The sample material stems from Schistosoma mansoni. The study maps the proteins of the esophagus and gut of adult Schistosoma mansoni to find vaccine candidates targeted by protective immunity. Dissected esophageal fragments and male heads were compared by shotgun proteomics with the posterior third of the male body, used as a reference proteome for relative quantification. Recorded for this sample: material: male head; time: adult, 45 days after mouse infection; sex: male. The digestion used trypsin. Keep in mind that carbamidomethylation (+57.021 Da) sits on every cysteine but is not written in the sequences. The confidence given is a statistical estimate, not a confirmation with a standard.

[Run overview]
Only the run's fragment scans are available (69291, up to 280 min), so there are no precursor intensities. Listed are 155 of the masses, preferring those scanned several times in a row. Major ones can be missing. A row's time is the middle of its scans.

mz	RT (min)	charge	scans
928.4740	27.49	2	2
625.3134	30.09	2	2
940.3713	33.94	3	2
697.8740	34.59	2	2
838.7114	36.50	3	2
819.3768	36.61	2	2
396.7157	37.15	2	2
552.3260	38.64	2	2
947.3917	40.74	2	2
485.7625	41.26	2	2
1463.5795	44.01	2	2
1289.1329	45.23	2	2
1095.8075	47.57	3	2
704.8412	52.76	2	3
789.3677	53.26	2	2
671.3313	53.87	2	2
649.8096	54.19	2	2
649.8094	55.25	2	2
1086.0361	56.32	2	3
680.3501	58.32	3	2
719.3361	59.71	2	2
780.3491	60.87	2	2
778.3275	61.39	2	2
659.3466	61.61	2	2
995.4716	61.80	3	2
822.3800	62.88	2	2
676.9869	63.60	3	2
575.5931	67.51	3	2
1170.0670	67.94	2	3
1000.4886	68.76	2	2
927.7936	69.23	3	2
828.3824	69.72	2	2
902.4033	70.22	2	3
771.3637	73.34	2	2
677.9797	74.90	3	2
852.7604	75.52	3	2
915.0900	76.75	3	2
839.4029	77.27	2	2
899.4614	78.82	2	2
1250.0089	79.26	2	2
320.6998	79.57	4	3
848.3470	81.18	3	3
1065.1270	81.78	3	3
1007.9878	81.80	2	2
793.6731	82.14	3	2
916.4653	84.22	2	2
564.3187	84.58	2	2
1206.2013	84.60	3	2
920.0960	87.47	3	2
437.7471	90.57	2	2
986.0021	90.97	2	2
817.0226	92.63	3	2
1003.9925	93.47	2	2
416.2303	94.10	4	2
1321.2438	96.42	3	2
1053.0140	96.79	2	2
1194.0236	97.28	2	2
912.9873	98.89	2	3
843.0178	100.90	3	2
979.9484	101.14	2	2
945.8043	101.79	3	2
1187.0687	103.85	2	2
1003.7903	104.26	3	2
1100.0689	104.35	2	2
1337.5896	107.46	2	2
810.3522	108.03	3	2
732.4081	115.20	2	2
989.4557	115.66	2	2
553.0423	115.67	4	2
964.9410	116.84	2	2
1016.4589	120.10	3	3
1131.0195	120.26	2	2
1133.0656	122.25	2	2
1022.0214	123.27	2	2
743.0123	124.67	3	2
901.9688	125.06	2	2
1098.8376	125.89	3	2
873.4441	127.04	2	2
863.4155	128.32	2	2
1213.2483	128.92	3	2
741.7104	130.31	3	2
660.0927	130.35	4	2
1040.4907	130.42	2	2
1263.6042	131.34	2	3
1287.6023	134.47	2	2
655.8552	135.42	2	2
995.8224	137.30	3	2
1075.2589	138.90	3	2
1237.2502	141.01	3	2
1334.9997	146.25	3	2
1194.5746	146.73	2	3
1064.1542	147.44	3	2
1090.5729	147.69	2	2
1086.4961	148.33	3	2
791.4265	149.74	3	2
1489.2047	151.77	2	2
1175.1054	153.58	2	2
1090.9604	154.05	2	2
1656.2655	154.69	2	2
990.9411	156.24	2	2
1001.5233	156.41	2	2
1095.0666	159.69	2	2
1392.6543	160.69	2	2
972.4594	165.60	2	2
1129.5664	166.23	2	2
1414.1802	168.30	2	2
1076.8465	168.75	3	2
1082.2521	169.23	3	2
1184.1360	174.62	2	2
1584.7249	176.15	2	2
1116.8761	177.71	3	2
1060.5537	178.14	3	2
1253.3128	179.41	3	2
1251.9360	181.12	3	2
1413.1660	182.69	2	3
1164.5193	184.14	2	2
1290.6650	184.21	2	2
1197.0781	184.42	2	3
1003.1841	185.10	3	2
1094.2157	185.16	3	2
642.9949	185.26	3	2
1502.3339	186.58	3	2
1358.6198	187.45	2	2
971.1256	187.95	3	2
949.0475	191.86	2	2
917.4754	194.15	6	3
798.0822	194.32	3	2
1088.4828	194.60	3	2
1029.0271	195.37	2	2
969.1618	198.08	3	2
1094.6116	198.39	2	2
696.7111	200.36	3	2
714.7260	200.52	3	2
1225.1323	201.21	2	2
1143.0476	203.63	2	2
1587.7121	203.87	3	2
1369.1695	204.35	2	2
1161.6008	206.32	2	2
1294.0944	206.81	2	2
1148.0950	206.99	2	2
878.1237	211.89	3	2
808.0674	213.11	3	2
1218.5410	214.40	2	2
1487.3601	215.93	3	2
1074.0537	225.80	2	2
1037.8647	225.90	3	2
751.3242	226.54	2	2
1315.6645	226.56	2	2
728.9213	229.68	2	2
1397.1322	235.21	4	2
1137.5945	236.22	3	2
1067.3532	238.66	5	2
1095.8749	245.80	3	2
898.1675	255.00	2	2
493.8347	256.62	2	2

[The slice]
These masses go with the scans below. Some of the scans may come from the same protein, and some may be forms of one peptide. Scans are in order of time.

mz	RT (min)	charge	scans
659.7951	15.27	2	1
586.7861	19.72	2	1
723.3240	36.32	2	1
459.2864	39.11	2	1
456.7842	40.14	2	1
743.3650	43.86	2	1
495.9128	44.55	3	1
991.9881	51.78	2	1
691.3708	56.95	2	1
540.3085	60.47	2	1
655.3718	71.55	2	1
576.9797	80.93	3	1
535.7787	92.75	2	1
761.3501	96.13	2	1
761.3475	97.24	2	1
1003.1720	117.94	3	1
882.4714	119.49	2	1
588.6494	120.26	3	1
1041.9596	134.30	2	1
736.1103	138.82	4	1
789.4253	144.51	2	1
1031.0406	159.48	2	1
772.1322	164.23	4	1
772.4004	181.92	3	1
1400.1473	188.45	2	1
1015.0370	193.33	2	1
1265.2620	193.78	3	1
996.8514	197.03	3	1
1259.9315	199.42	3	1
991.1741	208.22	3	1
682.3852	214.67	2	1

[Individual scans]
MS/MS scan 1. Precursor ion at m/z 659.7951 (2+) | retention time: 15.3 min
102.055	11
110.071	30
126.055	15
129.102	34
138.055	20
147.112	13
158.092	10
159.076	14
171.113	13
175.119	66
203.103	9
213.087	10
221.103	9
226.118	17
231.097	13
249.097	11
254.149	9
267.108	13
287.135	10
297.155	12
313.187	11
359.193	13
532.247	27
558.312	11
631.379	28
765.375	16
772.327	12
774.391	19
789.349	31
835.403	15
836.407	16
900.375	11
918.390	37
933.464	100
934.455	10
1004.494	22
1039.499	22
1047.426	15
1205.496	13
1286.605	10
Peaks accounted for: {"175.119": "y1", "532.247": "y4", "789.349": "y6", "918.390": "y7", "1047.426": "y8", "1205.496": "y10", "171.113": "b2", "158.092": "y1-NH3", "772.327": "y6-NH3", "900.375": "y7-H2O", "254.149": "b3-H2O", "102.055": "Imm-E"}
Top candidate: LGTEEQENQDR
Assignment confidence: 99%

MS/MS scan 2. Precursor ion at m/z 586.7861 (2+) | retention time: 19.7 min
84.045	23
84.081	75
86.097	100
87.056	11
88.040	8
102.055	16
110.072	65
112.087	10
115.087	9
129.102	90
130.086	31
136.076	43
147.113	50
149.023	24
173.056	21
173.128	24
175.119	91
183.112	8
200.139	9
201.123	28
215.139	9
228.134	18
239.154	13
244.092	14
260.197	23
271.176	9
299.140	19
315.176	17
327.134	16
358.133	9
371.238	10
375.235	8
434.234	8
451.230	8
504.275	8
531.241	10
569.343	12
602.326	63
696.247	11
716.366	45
Peaks accounted for: {"175.119": "y1", "434.234": "y4", "602.326": "y6", "716.366": "y7", "173.056": "b2", "244.092": "b3", "358.133": "b4", "88.040": "a1", "87.056": "Imm-N", "112.087": "Imm-R-NH3"}
Top candidate: N[Deamidated]GANVNPAGTTR
Assignment confidence: 98%

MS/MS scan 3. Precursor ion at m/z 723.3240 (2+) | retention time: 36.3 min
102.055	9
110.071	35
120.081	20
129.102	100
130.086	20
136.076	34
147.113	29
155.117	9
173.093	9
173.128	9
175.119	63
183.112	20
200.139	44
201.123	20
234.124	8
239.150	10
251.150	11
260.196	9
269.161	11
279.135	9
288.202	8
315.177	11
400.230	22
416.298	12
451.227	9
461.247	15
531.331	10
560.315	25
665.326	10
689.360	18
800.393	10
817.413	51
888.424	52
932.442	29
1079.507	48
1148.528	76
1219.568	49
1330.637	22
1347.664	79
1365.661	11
Peaks accounted for: nothing assigned
Top candidate: not identified

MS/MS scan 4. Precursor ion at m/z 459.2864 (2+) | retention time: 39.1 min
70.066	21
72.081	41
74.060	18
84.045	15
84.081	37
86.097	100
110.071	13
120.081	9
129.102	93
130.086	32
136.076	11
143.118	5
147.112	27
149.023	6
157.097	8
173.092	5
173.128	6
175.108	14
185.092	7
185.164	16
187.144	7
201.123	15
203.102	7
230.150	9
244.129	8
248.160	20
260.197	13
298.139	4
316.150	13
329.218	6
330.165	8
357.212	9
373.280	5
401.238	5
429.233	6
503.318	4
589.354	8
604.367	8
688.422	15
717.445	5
Peaks accounted for: {"147.112": "y1", "260.197": "y2", "373.280": "y3", "589.354": "y5", "688.422": "y6", "230.150": "b2", "329.218": "b3", "129.102": "y1-H2O", "130.086": "y1-NH3", "74.060": "a1", "173.128": "int(VT-CO)", "201.123": "int(VT)", "298.139": "int(VTD-H2O)", "316.150": "int(VTD)", "330.165": "int(TDI)", "429.233": "int(VTDI)", "72.081": "Imm-V", "84.081": "Imm-K-NH3", "86.097": "Imm-L/I"}
Top candidate: TKVTDILK
Assignment confidence: 99%

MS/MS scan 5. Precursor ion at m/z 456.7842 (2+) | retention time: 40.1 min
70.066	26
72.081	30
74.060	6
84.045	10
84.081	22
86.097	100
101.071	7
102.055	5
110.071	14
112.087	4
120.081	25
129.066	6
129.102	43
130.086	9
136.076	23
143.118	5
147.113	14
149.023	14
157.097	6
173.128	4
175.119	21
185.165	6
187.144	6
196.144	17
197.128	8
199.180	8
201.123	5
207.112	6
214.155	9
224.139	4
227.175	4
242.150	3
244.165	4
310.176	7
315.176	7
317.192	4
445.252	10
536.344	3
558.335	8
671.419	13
Peaks accounted for: {"175.119": "y1", "317.192": "y3", "445.252": "y4", "558.335": "y5", "671.419": "y6", "242.150": "b2", "224.139": "b2-H2O", "101.071": "a1", "214.155": "a2", "84.045": "Imm-Q-NH3", "86.097": "Imm-L/I", "112.087": "Imm-R-NH3"}
Top candidate: QILIQAAR
Assignment confidence: 99%

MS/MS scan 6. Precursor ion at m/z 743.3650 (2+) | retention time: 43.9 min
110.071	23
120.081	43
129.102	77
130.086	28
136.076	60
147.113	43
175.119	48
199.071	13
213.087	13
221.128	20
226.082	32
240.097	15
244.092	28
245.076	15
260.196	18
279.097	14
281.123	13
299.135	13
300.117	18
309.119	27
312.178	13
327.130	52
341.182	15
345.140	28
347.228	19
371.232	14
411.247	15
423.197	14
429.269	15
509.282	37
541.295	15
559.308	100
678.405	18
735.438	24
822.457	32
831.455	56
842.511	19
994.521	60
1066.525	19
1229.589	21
Peaks accounted for: {"147.113": "y1", "260.196": "y2", "347.228": "y3", "559.308": "y5", "831.455": "y8", "994.521": "y9", "244.092": "b2", "345.140": "b3", "129.102": "y1-H2O", "130.086": "y1-NH3", "541.295": "y5-H2O", "226.082": "b2-H2O", "327.130": "b3-H2O", "213.087": "int(PD)", "300.117": "int(PDS)", "341.182": "int(KPD)", "120.081": "Imm-F", "136.076": "Imm-Y"}
Top candidate: ENTFYGSKPDSLK
Assignment confidence: 99%

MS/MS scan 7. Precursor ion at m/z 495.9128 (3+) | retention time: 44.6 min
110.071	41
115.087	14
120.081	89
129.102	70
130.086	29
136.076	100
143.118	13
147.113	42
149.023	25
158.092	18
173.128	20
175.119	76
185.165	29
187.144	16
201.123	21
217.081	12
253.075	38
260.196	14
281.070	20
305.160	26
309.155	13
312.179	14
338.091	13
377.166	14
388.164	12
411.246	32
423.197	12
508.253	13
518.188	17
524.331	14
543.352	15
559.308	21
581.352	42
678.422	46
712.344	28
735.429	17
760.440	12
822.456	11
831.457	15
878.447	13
The same neutral mass as scan 6, in a different charge state. Shared peaks include that scan's y1, y2, y5 and y8.
Peaks accounted for: {"147.113": "y1", "260.196": "y2", "559.308": "y5", "831.457": "y8", "129.102": "y1-H2O", "130.086": "y1-NH3", "120.081": "Imm-F", "136.076": "Imm-Y"}
Top candidate: ENTFYGSKPDSLK
Assignment confidence: 90%

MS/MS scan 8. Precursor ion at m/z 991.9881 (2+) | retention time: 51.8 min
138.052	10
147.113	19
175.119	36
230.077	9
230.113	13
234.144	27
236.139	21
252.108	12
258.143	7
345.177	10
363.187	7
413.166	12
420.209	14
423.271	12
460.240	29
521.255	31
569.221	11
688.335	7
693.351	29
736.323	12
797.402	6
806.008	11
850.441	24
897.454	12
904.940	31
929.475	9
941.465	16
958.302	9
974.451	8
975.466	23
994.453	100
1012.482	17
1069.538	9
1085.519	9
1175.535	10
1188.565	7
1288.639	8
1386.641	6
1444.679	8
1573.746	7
Peaks accounted for: nothing assigned
Top candidate: no reliable match

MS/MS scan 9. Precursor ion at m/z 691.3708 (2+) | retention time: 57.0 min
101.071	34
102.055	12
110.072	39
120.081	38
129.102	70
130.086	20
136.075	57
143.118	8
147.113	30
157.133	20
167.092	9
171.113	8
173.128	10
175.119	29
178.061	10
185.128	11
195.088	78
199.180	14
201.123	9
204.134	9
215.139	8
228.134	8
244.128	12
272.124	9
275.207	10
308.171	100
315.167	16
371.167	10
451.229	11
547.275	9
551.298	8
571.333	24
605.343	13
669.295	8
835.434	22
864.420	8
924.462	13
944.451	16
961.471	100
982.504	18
Peaks accounted for: {"175.119": "y1", "551.298": "y4", "864.420": "y7", "961.471": "y8", "195.088": "b2", "308.171": "b3", "944.451": "y8-NH3", "167.092": "a2", "102.055": "Imm-E", "110.072": "Imm-H", "136.075": "Imm-Y"}
Top candidate: GHLIPPSEVNYR
Assignment confidence: 90%
Likely interfering peptide: DGVQFTEGCIKK [z=2] - y1 147.113, b3 272.124, y2 275.207, y5 605.343, y7 835.434, y8 982.504

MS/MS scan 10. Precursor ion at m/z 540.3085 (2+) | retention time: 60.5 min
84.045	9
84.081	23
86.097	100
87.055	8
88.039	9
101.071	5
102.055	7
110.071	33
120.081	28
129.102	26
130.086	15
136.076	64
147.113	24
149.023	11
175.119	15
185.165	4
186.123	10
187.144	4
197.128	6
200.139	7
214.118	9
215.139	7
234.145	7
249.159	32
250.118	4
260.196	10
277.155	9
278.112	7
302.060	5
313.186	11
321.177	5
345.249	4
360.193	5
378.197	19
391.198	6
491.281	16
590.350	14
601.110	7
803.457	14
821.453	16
Peaks accounted for: {"147.113": "y1", "234.145": "y2", "321.177": "y3", "378.197": "y4", "491.281": "y5", "590.350": "y6", "803.457": "y8", "277.155": "b2", "391.198": "b3", "129.102": "y1-H2O", "130.086": "y1-NH3", "249.159": "a2", "186.123": "int(NV-CO)", "214.118": "int(NV)", "250.118": "int(YN-CO)", "278.112": "int(YN)", "313.186": "int(NVV)", "84.081": "Imm-K-NH3", "86.097": "Imm-L/I", "87.055": "Imm-N", "136.076": "Imm-Y"}
Top candidate: LYNVVIGSSK
Assignment confidence: 99%

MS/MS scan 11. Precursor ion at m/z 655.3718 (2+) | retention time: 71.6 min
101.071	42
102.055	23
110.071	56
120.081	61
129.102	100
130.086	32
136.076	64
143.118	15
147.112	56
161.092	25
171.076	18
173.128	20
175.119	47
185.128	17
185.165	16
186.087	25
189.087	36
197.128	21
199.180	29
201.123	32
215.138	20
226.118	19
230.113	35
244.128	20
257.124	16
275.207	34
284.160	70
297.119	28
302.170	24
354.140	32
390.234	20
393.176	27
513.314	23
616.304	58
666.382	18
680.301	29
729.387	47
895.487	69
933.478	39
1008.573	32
Peaks accounted for: {"147.112": "y1", "275.207": "y2", "390.234": "y3", "666.382": "y5", "895.487": "y7", "1008.573": "y8", "189.087": "b2", "302.170": "b3", "129.102": "y1-H2O", "130.086": "y1-NH3", "171.076": "b2-H2O", "284.160": "b3-H2O", "161.092": "a2", "393.176": "int(TQY)", "101.071": "Imm-Q", "136.076": "Imm-Y"}
Top candidate: TSLITQYIDKK
Assignment confidence: 99%

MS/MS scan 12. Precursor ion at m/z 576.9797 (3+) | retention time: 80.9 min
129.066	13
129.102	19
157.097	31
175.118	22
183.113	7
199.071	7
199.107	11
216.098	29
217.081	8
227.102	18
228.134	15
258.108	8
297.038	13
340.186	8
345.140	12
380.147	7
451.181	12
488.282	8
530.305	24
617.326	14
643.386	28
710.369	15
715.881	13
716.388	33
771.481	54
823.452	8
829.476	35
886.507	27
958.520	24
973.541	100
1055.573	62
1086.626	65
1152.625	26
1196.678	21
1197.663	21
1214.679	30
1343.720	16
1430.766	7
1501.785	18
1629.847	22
Peaks accounted for: {"175.118": "y1", "530.305": "y4", "643.386": "y5", "771.481": "y6", "886.507": "y7", "973.541": "y8", "1086.626": "y9", "1214.679": "y10", "1343.720": "y11", "1430.766": "y12", "715.881": "y12++", "1501.785": "y13", "1629.847": "y15", "157.097": "b2", "228.134": "b3", "1196.678": "y10-H2O", "1197.663": "y10-NH3", "129.102": "a2", "129.066": "int(GA)", "199.071": "int(SE-H2O)", "217.081": "int(SE)", "258.108": "int(EQ)", "345.140": "int(SEQ)"}
Top candidate: VGAASEQLSDKLNQLR
Assignment confidence: 99%

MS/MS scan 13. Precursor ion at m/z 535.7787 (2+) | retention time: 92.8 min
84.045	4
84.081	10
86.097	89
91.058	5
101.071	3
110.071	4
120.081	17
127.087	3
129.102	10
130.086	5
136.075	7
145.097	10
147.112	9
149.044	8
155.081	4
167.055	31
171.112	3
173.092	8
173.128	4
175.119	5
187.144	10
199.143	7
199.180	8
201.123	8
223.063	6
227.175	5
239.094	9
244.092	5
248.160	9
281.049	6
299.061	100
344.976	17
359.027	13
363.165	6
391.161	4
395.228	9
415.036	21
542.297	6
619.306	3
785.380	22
Peaks accounted for: {"147.112": "y1", "248.160": "y2", "395.228": "y3", "542.297": "y4", "785.380": "y7", "173.092": "b2", "129.102": "y1-H2O", "130.086": "y1-NH3", "155.081": "b2-H2O", "145.097": "a2", "244.092": "int(GAD)", "391.161": "int(GADF)", "84.081": "Imm-K-NH3", "86.097": "Imm-L/I", "120.081": "Imm-F"}
Top candidate: ATIGADFFTK
Assignment confidence: 99%

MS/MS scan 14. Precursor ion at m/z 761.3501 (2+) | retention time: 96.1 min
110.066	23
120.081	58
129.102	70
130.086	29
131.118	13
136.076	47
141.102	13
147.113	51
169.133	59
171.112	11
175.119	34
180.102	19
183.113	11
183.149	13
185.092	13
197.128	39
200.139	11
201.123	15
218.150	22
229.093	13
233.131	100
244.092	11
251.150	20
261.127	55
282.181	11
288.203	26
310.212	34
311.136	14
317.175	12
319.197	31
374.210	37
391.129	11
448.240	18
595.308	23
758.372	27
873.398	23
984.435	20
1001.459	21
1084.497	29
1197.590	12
Peaks accounted for: {"147.113": "y1", "218.150": "y2", "319.197": "y3", "448.240": "y4", "595.308": "y5", "758.372": "y6", "873.398": "y7", "1001.459": "y8", "261.127": "b2", "374.210": "b3", "129.102": "y1-H2O", "130.086": "y1-NH3", "200.139": "y2-H2O", "201.123": "y2-NH3", "984.435": "y8-NH3", "1084.497": "y9-CH4SO", "197.128": "b2-CH4SO", "310.212": "b3-CH4SO", "233.131": "a2", "244.092": "int(QD)", "311.136": "int(YF)", "391.129": "int(M[Oxidation]QD)", "120.081": "Imm-F", "136.076": "Imm-Y"}
Top candidate: M[Oxidation]LLM[Oxidation]QDYFETAK
Assignment confidence: 99%

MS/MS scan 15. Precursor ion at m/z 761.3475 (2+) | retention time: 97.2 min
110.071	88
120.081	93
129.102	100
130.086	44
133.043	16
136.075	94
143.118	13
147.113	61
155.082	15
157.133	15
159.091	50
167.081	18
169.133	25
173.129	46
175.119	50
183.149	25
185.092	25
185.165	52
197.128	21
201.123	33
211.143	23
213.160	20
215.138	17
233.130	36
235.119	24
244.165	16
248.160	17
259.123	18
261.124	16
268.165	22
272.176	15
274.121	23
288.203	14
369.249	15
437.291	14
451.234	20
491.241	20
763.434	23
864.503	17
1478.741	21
Peaks accounted for: {"147.113": "y1", "261.124": "b2", "129.102": "y1-H2O", "130.086": "y1-NH3", "201.123": "y2-NH3", "197.128": "b2-CH4SO", "233.130": "a2", "120.081": "Imm-F", "136.075": "Imm-Y"}
Top candidate: M[Oxidation]LLM[Oxidation]QDYFETAK
Assignment confidence: 60%

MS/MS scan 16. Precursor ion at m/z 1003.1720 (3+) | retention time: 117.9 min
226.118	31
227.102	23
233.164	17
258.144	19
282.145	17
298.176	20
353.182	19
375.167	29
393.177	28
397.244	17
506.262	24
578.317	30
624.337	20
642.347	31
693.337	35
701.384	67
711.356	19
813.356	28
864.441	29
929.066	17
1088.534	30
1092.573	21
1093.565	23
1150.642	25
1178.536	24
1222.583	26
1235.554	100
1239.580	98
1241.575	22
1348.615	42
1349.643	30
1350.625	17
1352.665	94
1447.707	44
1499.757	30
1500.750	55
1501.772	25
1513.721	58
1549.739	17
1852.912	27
Peaks accounted for: nothing assigned
Top candidate: none found

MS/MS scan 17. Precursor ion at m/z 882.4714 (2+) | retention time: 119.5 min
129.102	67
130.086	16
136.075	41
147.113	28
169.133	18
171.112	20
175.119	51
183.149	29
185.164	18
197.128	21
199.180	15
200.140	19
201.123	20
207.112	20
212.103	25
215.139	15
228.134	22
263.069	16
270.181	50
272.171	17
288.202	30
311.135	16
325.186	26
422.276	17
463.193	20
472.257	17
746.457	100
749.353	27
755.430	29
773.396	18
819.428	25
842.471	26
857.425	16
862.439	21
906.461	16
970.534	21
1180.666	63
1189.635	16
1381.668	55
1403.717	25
Peaks accounted for: {"147.113": "y1", "422.276": "y3", "746.457": "y6", "1381.668": "y13", "270.181": "b3", "130.086": "y1-NH3", "129.102": "a2", "228.134": "int(IGG)", "325.186": "int(PNL)", "472.257": "int(PNLF)"}
Top candidate: VGIIGGSGFDDPNLFKK
Assignment confidence: 90%

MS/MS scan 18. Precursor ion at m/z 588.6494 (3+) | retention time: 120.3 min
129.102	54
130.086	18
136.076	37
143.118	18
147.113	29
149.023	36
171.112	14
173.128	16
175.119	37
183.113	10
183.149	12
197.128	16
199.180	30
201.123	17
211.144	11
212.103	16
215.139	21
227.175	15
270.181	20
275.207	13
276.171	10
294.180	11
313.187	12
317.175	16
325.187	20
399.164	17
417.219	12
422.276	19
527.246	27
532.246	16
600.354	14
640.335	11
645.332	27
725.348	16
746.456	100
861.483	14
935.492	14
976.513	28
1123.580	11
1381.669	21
The same neutral mass as scan 17, at another charge. Shared peaks include that scan's b3, y1, y3, y6 and y13.
Peaks accounted for: {"147.113": "y1", "275.207": "y2", "422.276": "y3", "746.456": "y6", "861.483": "y7", "976.513": "y8", "1123.580": "y9", "1381.669": "y13", "270.181": "b3", "130.086": "y1-NH3", "129.102": "a2", "325.187": "int(PNL)", "600.354": "int(PNLFK)"}
Top candidate: VGIIGGSGFDDPNLFKK
Assignment confidence: 99%

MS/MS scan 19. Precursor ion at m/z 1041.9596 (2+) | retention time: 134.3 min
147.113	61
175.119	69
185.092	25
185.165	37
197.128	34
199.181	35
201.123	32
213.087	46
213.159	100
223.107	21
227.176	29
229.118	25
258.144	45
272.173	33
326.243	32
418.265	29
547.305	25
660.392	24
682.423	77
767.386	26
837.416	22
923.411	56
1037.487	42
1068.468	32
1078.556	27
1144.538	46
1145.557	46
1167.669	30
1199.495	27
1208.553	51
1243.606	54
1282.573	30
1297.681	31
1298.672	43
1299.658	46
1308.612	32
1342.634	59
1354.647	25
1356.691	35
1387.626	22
Peaks accounted for: {"147.113": "y1", "1208.553": "y10"}
Top candidate: GADCCVLVYDVTM[Oxidation]TSTFK
Assignment confidence: 60%

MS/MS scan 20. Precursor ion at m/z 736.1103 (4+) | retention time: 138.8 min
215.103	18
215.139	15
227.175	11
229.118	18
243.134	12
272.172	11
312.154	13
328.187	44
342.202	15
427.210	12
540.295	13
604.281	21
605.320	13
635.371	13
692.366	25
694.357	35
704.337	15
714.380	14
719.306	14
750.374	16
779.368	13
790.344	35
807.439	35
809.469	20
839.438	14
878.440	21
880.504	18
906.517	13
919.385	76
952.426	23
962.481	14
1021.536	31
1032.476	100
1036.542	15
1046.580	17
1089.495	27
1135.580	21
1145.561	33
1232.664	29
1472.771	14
Peaks accounted for: {"750.374": "y6", "952.426": "y8", "1089.495": "y9", "427.210": "b4", "540.295": "b5", "809.469": "b8", "880.504": "b9", "779.368": "y14-H2O++", "635.371": "b6-H2O"}
Top candidate: AFAHIIGVAIDEESATNLHSDYPDSIR
Assignment confidence: 90%

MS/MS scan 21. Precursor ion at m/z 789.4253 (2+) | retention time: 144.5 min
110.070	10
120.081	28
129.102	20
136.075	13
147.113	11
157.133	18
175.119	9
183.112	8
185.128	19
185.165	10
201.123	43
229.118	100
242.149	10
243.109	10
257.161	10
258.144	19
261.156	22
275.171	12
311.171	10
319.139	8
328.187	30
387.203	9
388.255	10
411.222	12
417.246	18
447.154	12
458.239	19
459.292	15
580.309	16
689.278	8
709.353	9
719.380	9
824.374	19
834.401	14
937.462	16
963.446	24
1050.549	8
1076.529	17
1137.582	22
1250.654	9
Peaks accounted for: {"147.113": "y1", "261.156": "y2", "417.246": "y4", "580.309": "y5", "709.353": "y6", "824.374": "y7", "937.462": "y8", "1050.549": "y9", "1137.582": "y10", "1250.654": "y11", "229.118": "b2", "328.187": "b3", "129.102": "y1-H2O", "201.123": "a2", "136.075": "Imm-Y"}
Top candidate: VEVISLIDEYGVNK
Assignment confidence: 99%
Likely interfering peptide: LAGNFLEDMEAIQK [z=2] - b2 185.128, b3 242.149, y2 275.171, y3 388.255, y4 459.292, y6 719.380, y7 834.401, y8 963.446, y9 1076.529

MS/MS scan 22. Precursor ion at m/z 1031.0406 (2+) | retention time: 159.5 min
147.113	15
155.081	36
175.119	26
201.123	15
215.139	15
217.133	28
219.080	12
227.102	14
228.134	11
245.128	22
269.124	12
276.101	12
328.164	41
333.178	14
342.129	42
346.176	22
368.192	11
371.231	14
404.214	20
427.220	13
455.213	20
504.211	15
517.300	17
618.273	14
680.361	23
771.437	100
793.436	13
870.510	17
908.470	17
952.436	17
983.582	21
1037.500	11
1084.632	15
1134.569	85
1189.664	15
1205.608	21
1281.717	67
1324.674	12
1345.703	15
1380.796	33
Peaks accounted for: {"175.119": "y1", "771.437": "y7", "870.510": "y8", "983.582": "y9", "1084.632": "y10", "1345.703": "y12", "219.080": "b2", "276.101": "b3", "504.211": "b5", "1281.717": "y12-CH4SO", "155.081": "b2-CH4SO", "371.231": "int(VSLA)"}
Top candidate: AM[Oxidation]GLDIVNM[Oxidation]TLVPEVSLAR
Assignment confidence: 99%

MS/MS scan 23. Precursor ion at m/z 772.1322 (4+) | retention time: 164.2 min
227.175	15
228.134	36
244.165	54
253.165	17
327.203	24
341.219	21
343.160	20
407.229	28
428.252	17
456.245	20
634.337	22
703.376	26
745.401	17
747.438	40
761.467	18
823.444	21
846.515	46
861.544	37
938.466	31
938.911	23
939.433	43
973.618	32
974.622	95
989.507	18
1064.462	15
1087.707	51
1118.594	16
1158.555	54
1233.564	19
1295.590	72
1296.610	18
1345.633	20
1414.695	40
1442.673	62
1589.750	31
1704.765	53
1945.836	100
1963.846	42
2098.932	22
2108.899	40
Peaks accounted for: nothing assigned
Top candidate: no reliable match
Part of the spectrum fits: GLGDLILVTRPFLK [z=2] - b3 228.134, b4 343.160, b5 456.245, y6 761.467, y8 973.618

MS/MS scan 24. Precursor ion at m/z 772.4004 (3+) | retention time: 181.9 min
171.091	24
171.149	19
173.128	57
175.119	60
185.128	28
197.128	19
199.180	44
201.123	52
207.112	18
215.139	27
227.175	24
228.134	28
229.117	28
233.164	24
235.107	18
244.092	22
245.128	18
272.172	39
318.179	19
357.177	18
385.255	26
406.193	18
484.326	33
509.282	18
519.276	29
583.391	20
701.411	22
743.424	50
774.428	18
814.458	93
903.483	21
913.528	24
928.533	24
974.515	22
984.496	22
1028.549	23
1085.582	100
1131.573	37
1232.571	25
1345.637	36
Peaks accounted for: {"175.119": "y1", "272.172": "y2", "385.255": "y3", "484.326": "y4", "583.391": "y5", "743.424": "y6", "814.458": "y7", "913.528": "y8", "1028.549": "y9", "1085.582": "y10", "984.496": "b10", "1131.573": "b11", "197.128": "int(TL-H2O)", "201.123": "int(VE-CO)", "215.139": "int(TL)", "229.117": "int(VE)"}
Top candidate: GKPSDTLVEGFVGDVACVVLPR
Assignment confidence: 99%

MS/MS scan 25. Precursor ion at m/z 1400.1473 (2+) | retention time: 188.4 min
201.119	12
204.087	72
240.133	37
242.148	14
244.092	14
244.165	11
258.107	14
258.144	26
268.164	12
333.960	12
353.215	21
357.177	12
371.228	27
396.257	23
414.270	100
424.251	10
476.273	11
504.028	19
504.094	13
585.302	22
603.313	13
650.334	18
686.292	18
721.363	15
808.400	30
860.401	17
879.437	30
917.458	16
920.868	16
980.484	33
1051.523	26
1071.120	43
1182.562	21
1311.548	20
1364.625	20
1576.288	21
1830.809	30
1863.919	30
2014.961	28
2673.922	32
Peaks accounted for: nothing assigned
Top candidate: unassigned

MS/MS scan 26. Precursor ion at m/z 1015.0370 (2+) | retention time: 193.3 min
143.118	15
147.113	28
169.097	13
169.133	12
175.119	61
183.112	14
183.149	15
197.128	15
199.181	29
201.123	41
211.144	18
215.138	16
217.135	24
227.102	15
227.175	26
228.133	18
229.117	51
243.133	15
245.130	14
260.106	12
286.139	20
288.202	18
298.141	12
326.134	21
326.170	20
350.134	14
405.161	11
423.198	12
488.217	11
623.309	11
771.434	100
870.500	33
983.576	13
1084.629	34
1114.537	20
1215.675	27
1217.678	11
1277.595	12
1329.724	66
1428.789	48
Relative to scan 22, this peptide measures about 32.01 Da lighter. Shared peaks include that scan's y1, y7, y8, y9 and y10.
Peaks accounted for: {"175.119": "y1", "771.434": "y7", "870.500": "y8", "983.576": "y9", "1084.629": "y10", "1215.675": "y11", "1329.724": "y12", "1428.789": "y13", "260.106": "b3", "488.217": "b5", "169.133": "int(VP-CO)", "183.112": "int(SL-H2O)", "197.128": "int(VP)", "201.123": "int(SL)", "215.138": "int(TL)", "227.102": "int(PE)", "229.117": "int(LD)", "286.139": "int(GLD)", "326.170": "int(VPE)"}
Top candidate: AMGLDIVNMTLVPEVSLAR
Assignment confidence: 90%

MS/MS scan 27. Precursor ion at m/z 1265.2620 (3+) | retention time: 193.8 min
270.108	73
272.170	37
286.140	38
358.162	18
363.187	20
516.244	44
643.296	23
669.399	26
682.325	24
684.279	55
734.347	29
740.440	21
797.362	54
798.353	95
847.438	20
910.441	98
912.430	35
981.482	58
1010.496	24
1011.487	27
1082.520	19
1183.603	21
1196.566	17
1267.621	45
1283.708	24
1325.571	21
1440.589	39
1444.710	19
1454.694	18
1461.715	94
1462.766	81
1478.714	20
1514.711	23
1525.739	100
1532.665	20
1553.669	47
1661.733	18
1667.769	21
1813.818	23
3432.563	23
Peaks accounted for: {"798.353": "y6", "1010.496": "y8", "1525.739": "y13", "286.140": "b3", "684.279": "b6", "797.362": "b7", "910.441": "b8", "981.482": "b9", "1082.520": "b10", "1196.566": "b11", "1267.621": "b12", "270.108": "y4-NH3++", "734.347": "y6-CH4SO", "1553.669": "b15-H2O", "1667.769": "b16-NH3", "358.162": "int(EDL)", "516.244": "int(PGDFV)"}
Top candidate: DLGCTHILATNACGSLQEDLVPGDFVVLNQFM[Oxidation]DK
Assignment confidence: 90%

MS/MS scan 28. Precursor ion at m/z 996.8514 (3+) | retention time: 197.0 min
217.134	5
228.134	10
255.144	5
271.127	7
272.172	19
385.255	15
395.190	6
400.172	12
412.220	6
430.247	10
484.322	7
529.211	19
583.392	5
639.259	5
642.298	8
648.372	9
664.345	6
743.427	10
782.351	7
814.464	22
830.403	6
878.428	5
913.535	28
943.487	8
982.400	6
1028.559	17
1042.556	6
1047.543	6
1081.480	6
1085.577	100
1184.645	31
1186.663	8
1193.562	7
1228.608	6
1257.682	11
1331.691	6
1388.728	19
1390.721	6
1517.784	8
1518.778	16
Against scan 24, the neutral mass is about 673.35 Da heavier. Recurring here: that scan's y3, y4, y5, y6, y7, y8, y9 and y10.
Peaks accounted for: {"272.172": "y2", "385.255": "y3", "484.322": "y4", "583.392": "y5", "743.427": "y6", "814.464": "y7", "913.535": "y8", "1028.559": "y9", "1085.577": "y10", "1184.645": "y11", "1331.691": "y12", "1388.728": "y13", "1517.784": "y14", "228.134": "b2", "255.144": "y2-NH3", "412.220": "b4-H2O", "943.487": "b18-H2O++", "430.247": "int(PFGK)"}
Top candidate: QVTTPFGKPSDTLVEGFVGDVACVVLPR
Assignment confidence: 99%

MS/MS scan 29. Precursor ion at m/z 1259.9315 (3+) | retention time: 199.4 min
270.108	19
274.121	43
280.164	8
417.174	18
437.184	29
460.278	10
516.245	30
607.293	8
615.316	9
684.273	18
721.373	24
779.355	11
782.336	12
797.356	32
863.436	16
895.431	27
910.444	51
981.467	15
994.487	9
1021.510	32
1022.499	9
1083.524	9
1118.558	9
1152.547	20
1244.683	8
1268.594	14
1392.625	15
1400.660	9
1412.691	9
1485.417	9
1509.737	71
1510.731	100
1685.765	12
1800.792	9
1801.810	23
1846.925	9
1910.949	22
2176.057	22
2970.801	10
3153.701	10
Against scan 27, this peptide measures about 15.99 Da lighter. The peaks in common include that scan's b6, b7, b8 and b9. Moved by the same mass: that scan's y8 to 994.487, y13 to 1509.737.
Peaks accounted for: {"782.336": "y6", "895.431": "y7", "994.487": "y8", "1412.691": "y12", "1509.737": "y13", "684.273": "b6", "797.356": "b7", "910.444": "b8", "981.467": "b9", "1392.625": "b26++", "779.355": "b7-H2O", "270.108": "int(PGD)", "417.174": "int(PGDF)", "516.245": "int(PGDFV)", "1510.731": "y13 isotope"}
Top candidate: DLGCTHILATNACGSLQEDLVPGDFVVLNQFMDK
Assignment confidence: 90%

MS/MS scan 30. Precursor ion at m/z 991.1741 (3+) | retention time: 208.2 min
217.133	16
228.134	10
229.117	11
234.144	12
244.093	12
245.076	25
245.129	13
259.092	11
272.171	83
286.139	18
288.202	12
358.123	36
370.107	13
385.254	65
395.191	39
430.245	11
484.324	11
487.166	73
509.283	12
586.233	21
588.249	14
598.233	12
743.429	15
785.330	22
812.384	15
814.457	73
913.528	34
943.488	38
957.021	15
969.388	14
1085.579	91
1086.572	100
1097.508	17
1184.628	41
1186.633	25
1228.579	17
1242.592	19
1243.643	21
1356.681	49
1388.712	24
Against scan 28, this peptide measures about 17.03 Da lighter. Shared peaks include scan 28's y3, y4, y6, y7, y8, y10, y11 and y13.
Peaks accounted for: {"272.171": "y2", "385.254": "y3", "484.324": "y4", "743.429": "y6", "814.457": "y7", "913.528": "y8", "1085.579": "y10", "1184.628": "y11", "1388.712": "y13", "1242.592": "b12", "395.191": "b4-H2O", "812.384": "b16-NH3++", "217.133": "int(PF-CO)", "229.117": "int(VE)", "245.129": "int(PF)", "286.139": "int(VEG)", "430.245": "int(PFGK)"}
Top candidate: [Gln->pyro-Glu]-QVTTPFGKPSDTLVEGFVGDVACVVLPR
Assignment confidence: 90%

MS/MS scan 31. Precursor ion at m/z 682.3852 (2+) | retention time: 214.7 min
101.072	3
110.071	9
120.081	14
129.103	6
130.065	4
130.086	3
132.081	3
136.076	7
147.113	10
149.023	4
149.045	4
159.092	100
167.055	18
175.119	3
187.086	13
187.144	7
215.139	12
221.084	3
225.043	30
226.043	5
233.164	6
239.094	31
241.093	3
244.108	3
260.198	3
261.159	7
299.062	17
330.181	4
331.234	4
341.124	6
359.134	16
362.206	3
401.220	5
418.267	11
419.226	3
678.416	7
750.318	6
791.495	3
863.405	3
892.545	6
Peaks accounted for: {"147.113": "y1", "260.198": "y2", "331.234": "y3", "418.267": "y4", "678.416": "y6", "791.495": "y7", "892.545": "y8", "359.134": "b3", "129.103": "y1-H2O", "130.086": "y1-NH3", "341.124": "b3-H2O", "187.144": "int(LT-CO)", "215.139": "int(LT)", "233.164": "int(IF-CO)", "244.108": "int(GW)", "261.159": "int(IF)", "362.206": "int(TIF)", "401.220": "int(WLT)", "419.226": "int(FLSA)", "120.081": "Imm-F", "159.092": "Imm-W"}
Top candidate: DGWLTIFLSALK
Assignment confidence: 99%

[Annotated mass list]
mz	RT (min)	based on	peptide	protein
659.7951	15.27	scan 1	LGTEEQENQDR	Putative rab9 and (G4V6R4)
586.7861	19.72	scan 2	N[Deamidated]GANVNPAGTTR	Aha1_N domain-containing protein (G4V7D8)
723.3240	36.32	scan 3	unknown	-
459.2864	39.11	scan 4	TKVTDILK	Reticulon-like protein (G4VNM5)
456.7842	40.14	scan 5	QILIQAAR	S-methyl-5'-thioadenosine phosphorylase (I0B503)
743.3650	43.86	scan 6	ENTFYGSKPDSLK	S-methyl-5'-thioadenosine phosphorylase (I0B503)
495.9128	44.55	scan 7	ENTFYGSKPDSLK	S-methyl-5'-thioadenosine phosphorylase (I0B503)
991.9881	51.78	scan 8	unknown	-
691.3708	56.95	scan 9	GHLIPPSEVNYR	S-methyl-5'-thioadenosine phosphorylase (I0B503)
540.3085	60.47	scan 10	LYNVVIGSSK	Reticulon-like protein (G4VNM5)
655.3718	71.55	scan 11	TSLITQYIDKK	Putative rab9 and (G4V6R4)
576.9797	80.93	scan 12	VGAASEQLSDKLNQLR	Reticulon-like protein (G4VNM5)
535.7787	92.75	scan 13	ATIGADFFTK	Putative rab9 and (G4V6R4)
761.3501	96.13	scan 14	M[Oxidation]LLM[Oxidation]QDYFETAK	Reticulon-like protein (G4VNM5)
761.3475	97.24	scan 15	M[Oxidation]LLM[Oxidation]QDYFETAK (uncertain)	Reticulon-like protein (G4VNM5), if the peptide is right
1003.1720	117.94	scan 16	unknown	-
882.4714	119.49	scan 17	VGIIGGSGFDDPNLFKK	S-methyl-5'-thioadenosine phosphorylase (I0B503)
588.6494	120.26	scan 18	VGIIGGSGFDDPNLFKK	S-methyl-5'-thioadenosine phosphorylase (I0B503)
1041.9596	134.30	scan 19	GADCCVLVYDVTM[Oxidation]TSTFK (uncertain)	Putative rab9 and (G4V6R4), if the peptide is right
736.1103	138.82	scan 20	AFAHIIGVAIDEESATNLHSDYPDSIR	Putative rab9 and (G4V6R4)
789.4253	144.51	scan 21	VEVISLIDEYGVNK	Aha1_N domain-containing protein (G4V7D8)
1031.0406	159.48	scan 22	AM[Oxidation]GLDIVNM[Oxidation]TLVPEVSLAR	S-methyl-5'-thioadenosine phosphorylase (I0B503)
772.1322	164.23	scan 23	unknown	-
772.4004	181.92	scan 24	GKPSDTLVEGFVGDVACVVLPR	S-methyl-5'-thioadenosine phosphorylase (I0B503)
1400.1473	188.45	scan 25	unknown	-
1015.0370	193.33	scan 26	AMGLDIVNMTLVPEVSLAR	S-methyl-5'-thioadenosine phosphorylase (I0B503)
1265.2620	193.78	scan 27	DLGCTHILATNACGSLQEDLVPGDFVVLNQFM[Oxidation]DK	S-methyl-5'-thioadenosine phosphorylase (I0B503)
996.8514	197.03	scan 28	QVTTPFGKPSDTLVEGFVGDVACVVLPR	S-methyl-5'-thioadenosine phosphorylase (I0B503)
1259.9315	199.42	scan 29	DLGCTHILATNACGSLQEDLVPGDFVVLNQFMDK	S-methyl-5'-thioadenosine phosphorylase (I0B503)
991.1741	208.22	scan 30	[Gln->pyro-Glu]-QVTTPFGKPSDTLVEGFVGDVACVVLPR	S-methyl-5'-thioadenosine phosphorylase (I0B503)
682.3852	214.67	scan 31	DGWLTIFLSALK	Aha1_N domain-containing protein (G4V7D8)

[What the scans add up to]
- Scans 1, 11, 13 and 20: 4 peptides of Putative rab9 and (G4V6R4). These scans cover residues 22-32, 39-48 and 165-202 of its 205 residues. Scan 19 may belong here too.
- Scans 2, 21 and 31: 3 peptides of Aha1_N domain-containing protein (G4V7D8). These scans cover residues 106-119, 173-184 and 322-333 of its 343 residues.
- Scans 4, 10, 12 and 14: 4 peptides of Reticulon-like protein (G4VNM5). These scans cover residues 55-64, 94-109, 111-122 and 173-180 of its 195 residues. Scan 15 may belong here too.
- Scans 5, 6, 7, 9, 17, 18, 22, 24, 26, 27, 28, 29 and 30: 8 peptides of S-methyl-5'-thioadenosine phosphorylase (I0B503). These scans cover residues 6-22, 27-54, 58-69, 77-110, 115-127, 144-151 and 198-216 of its 299 residues.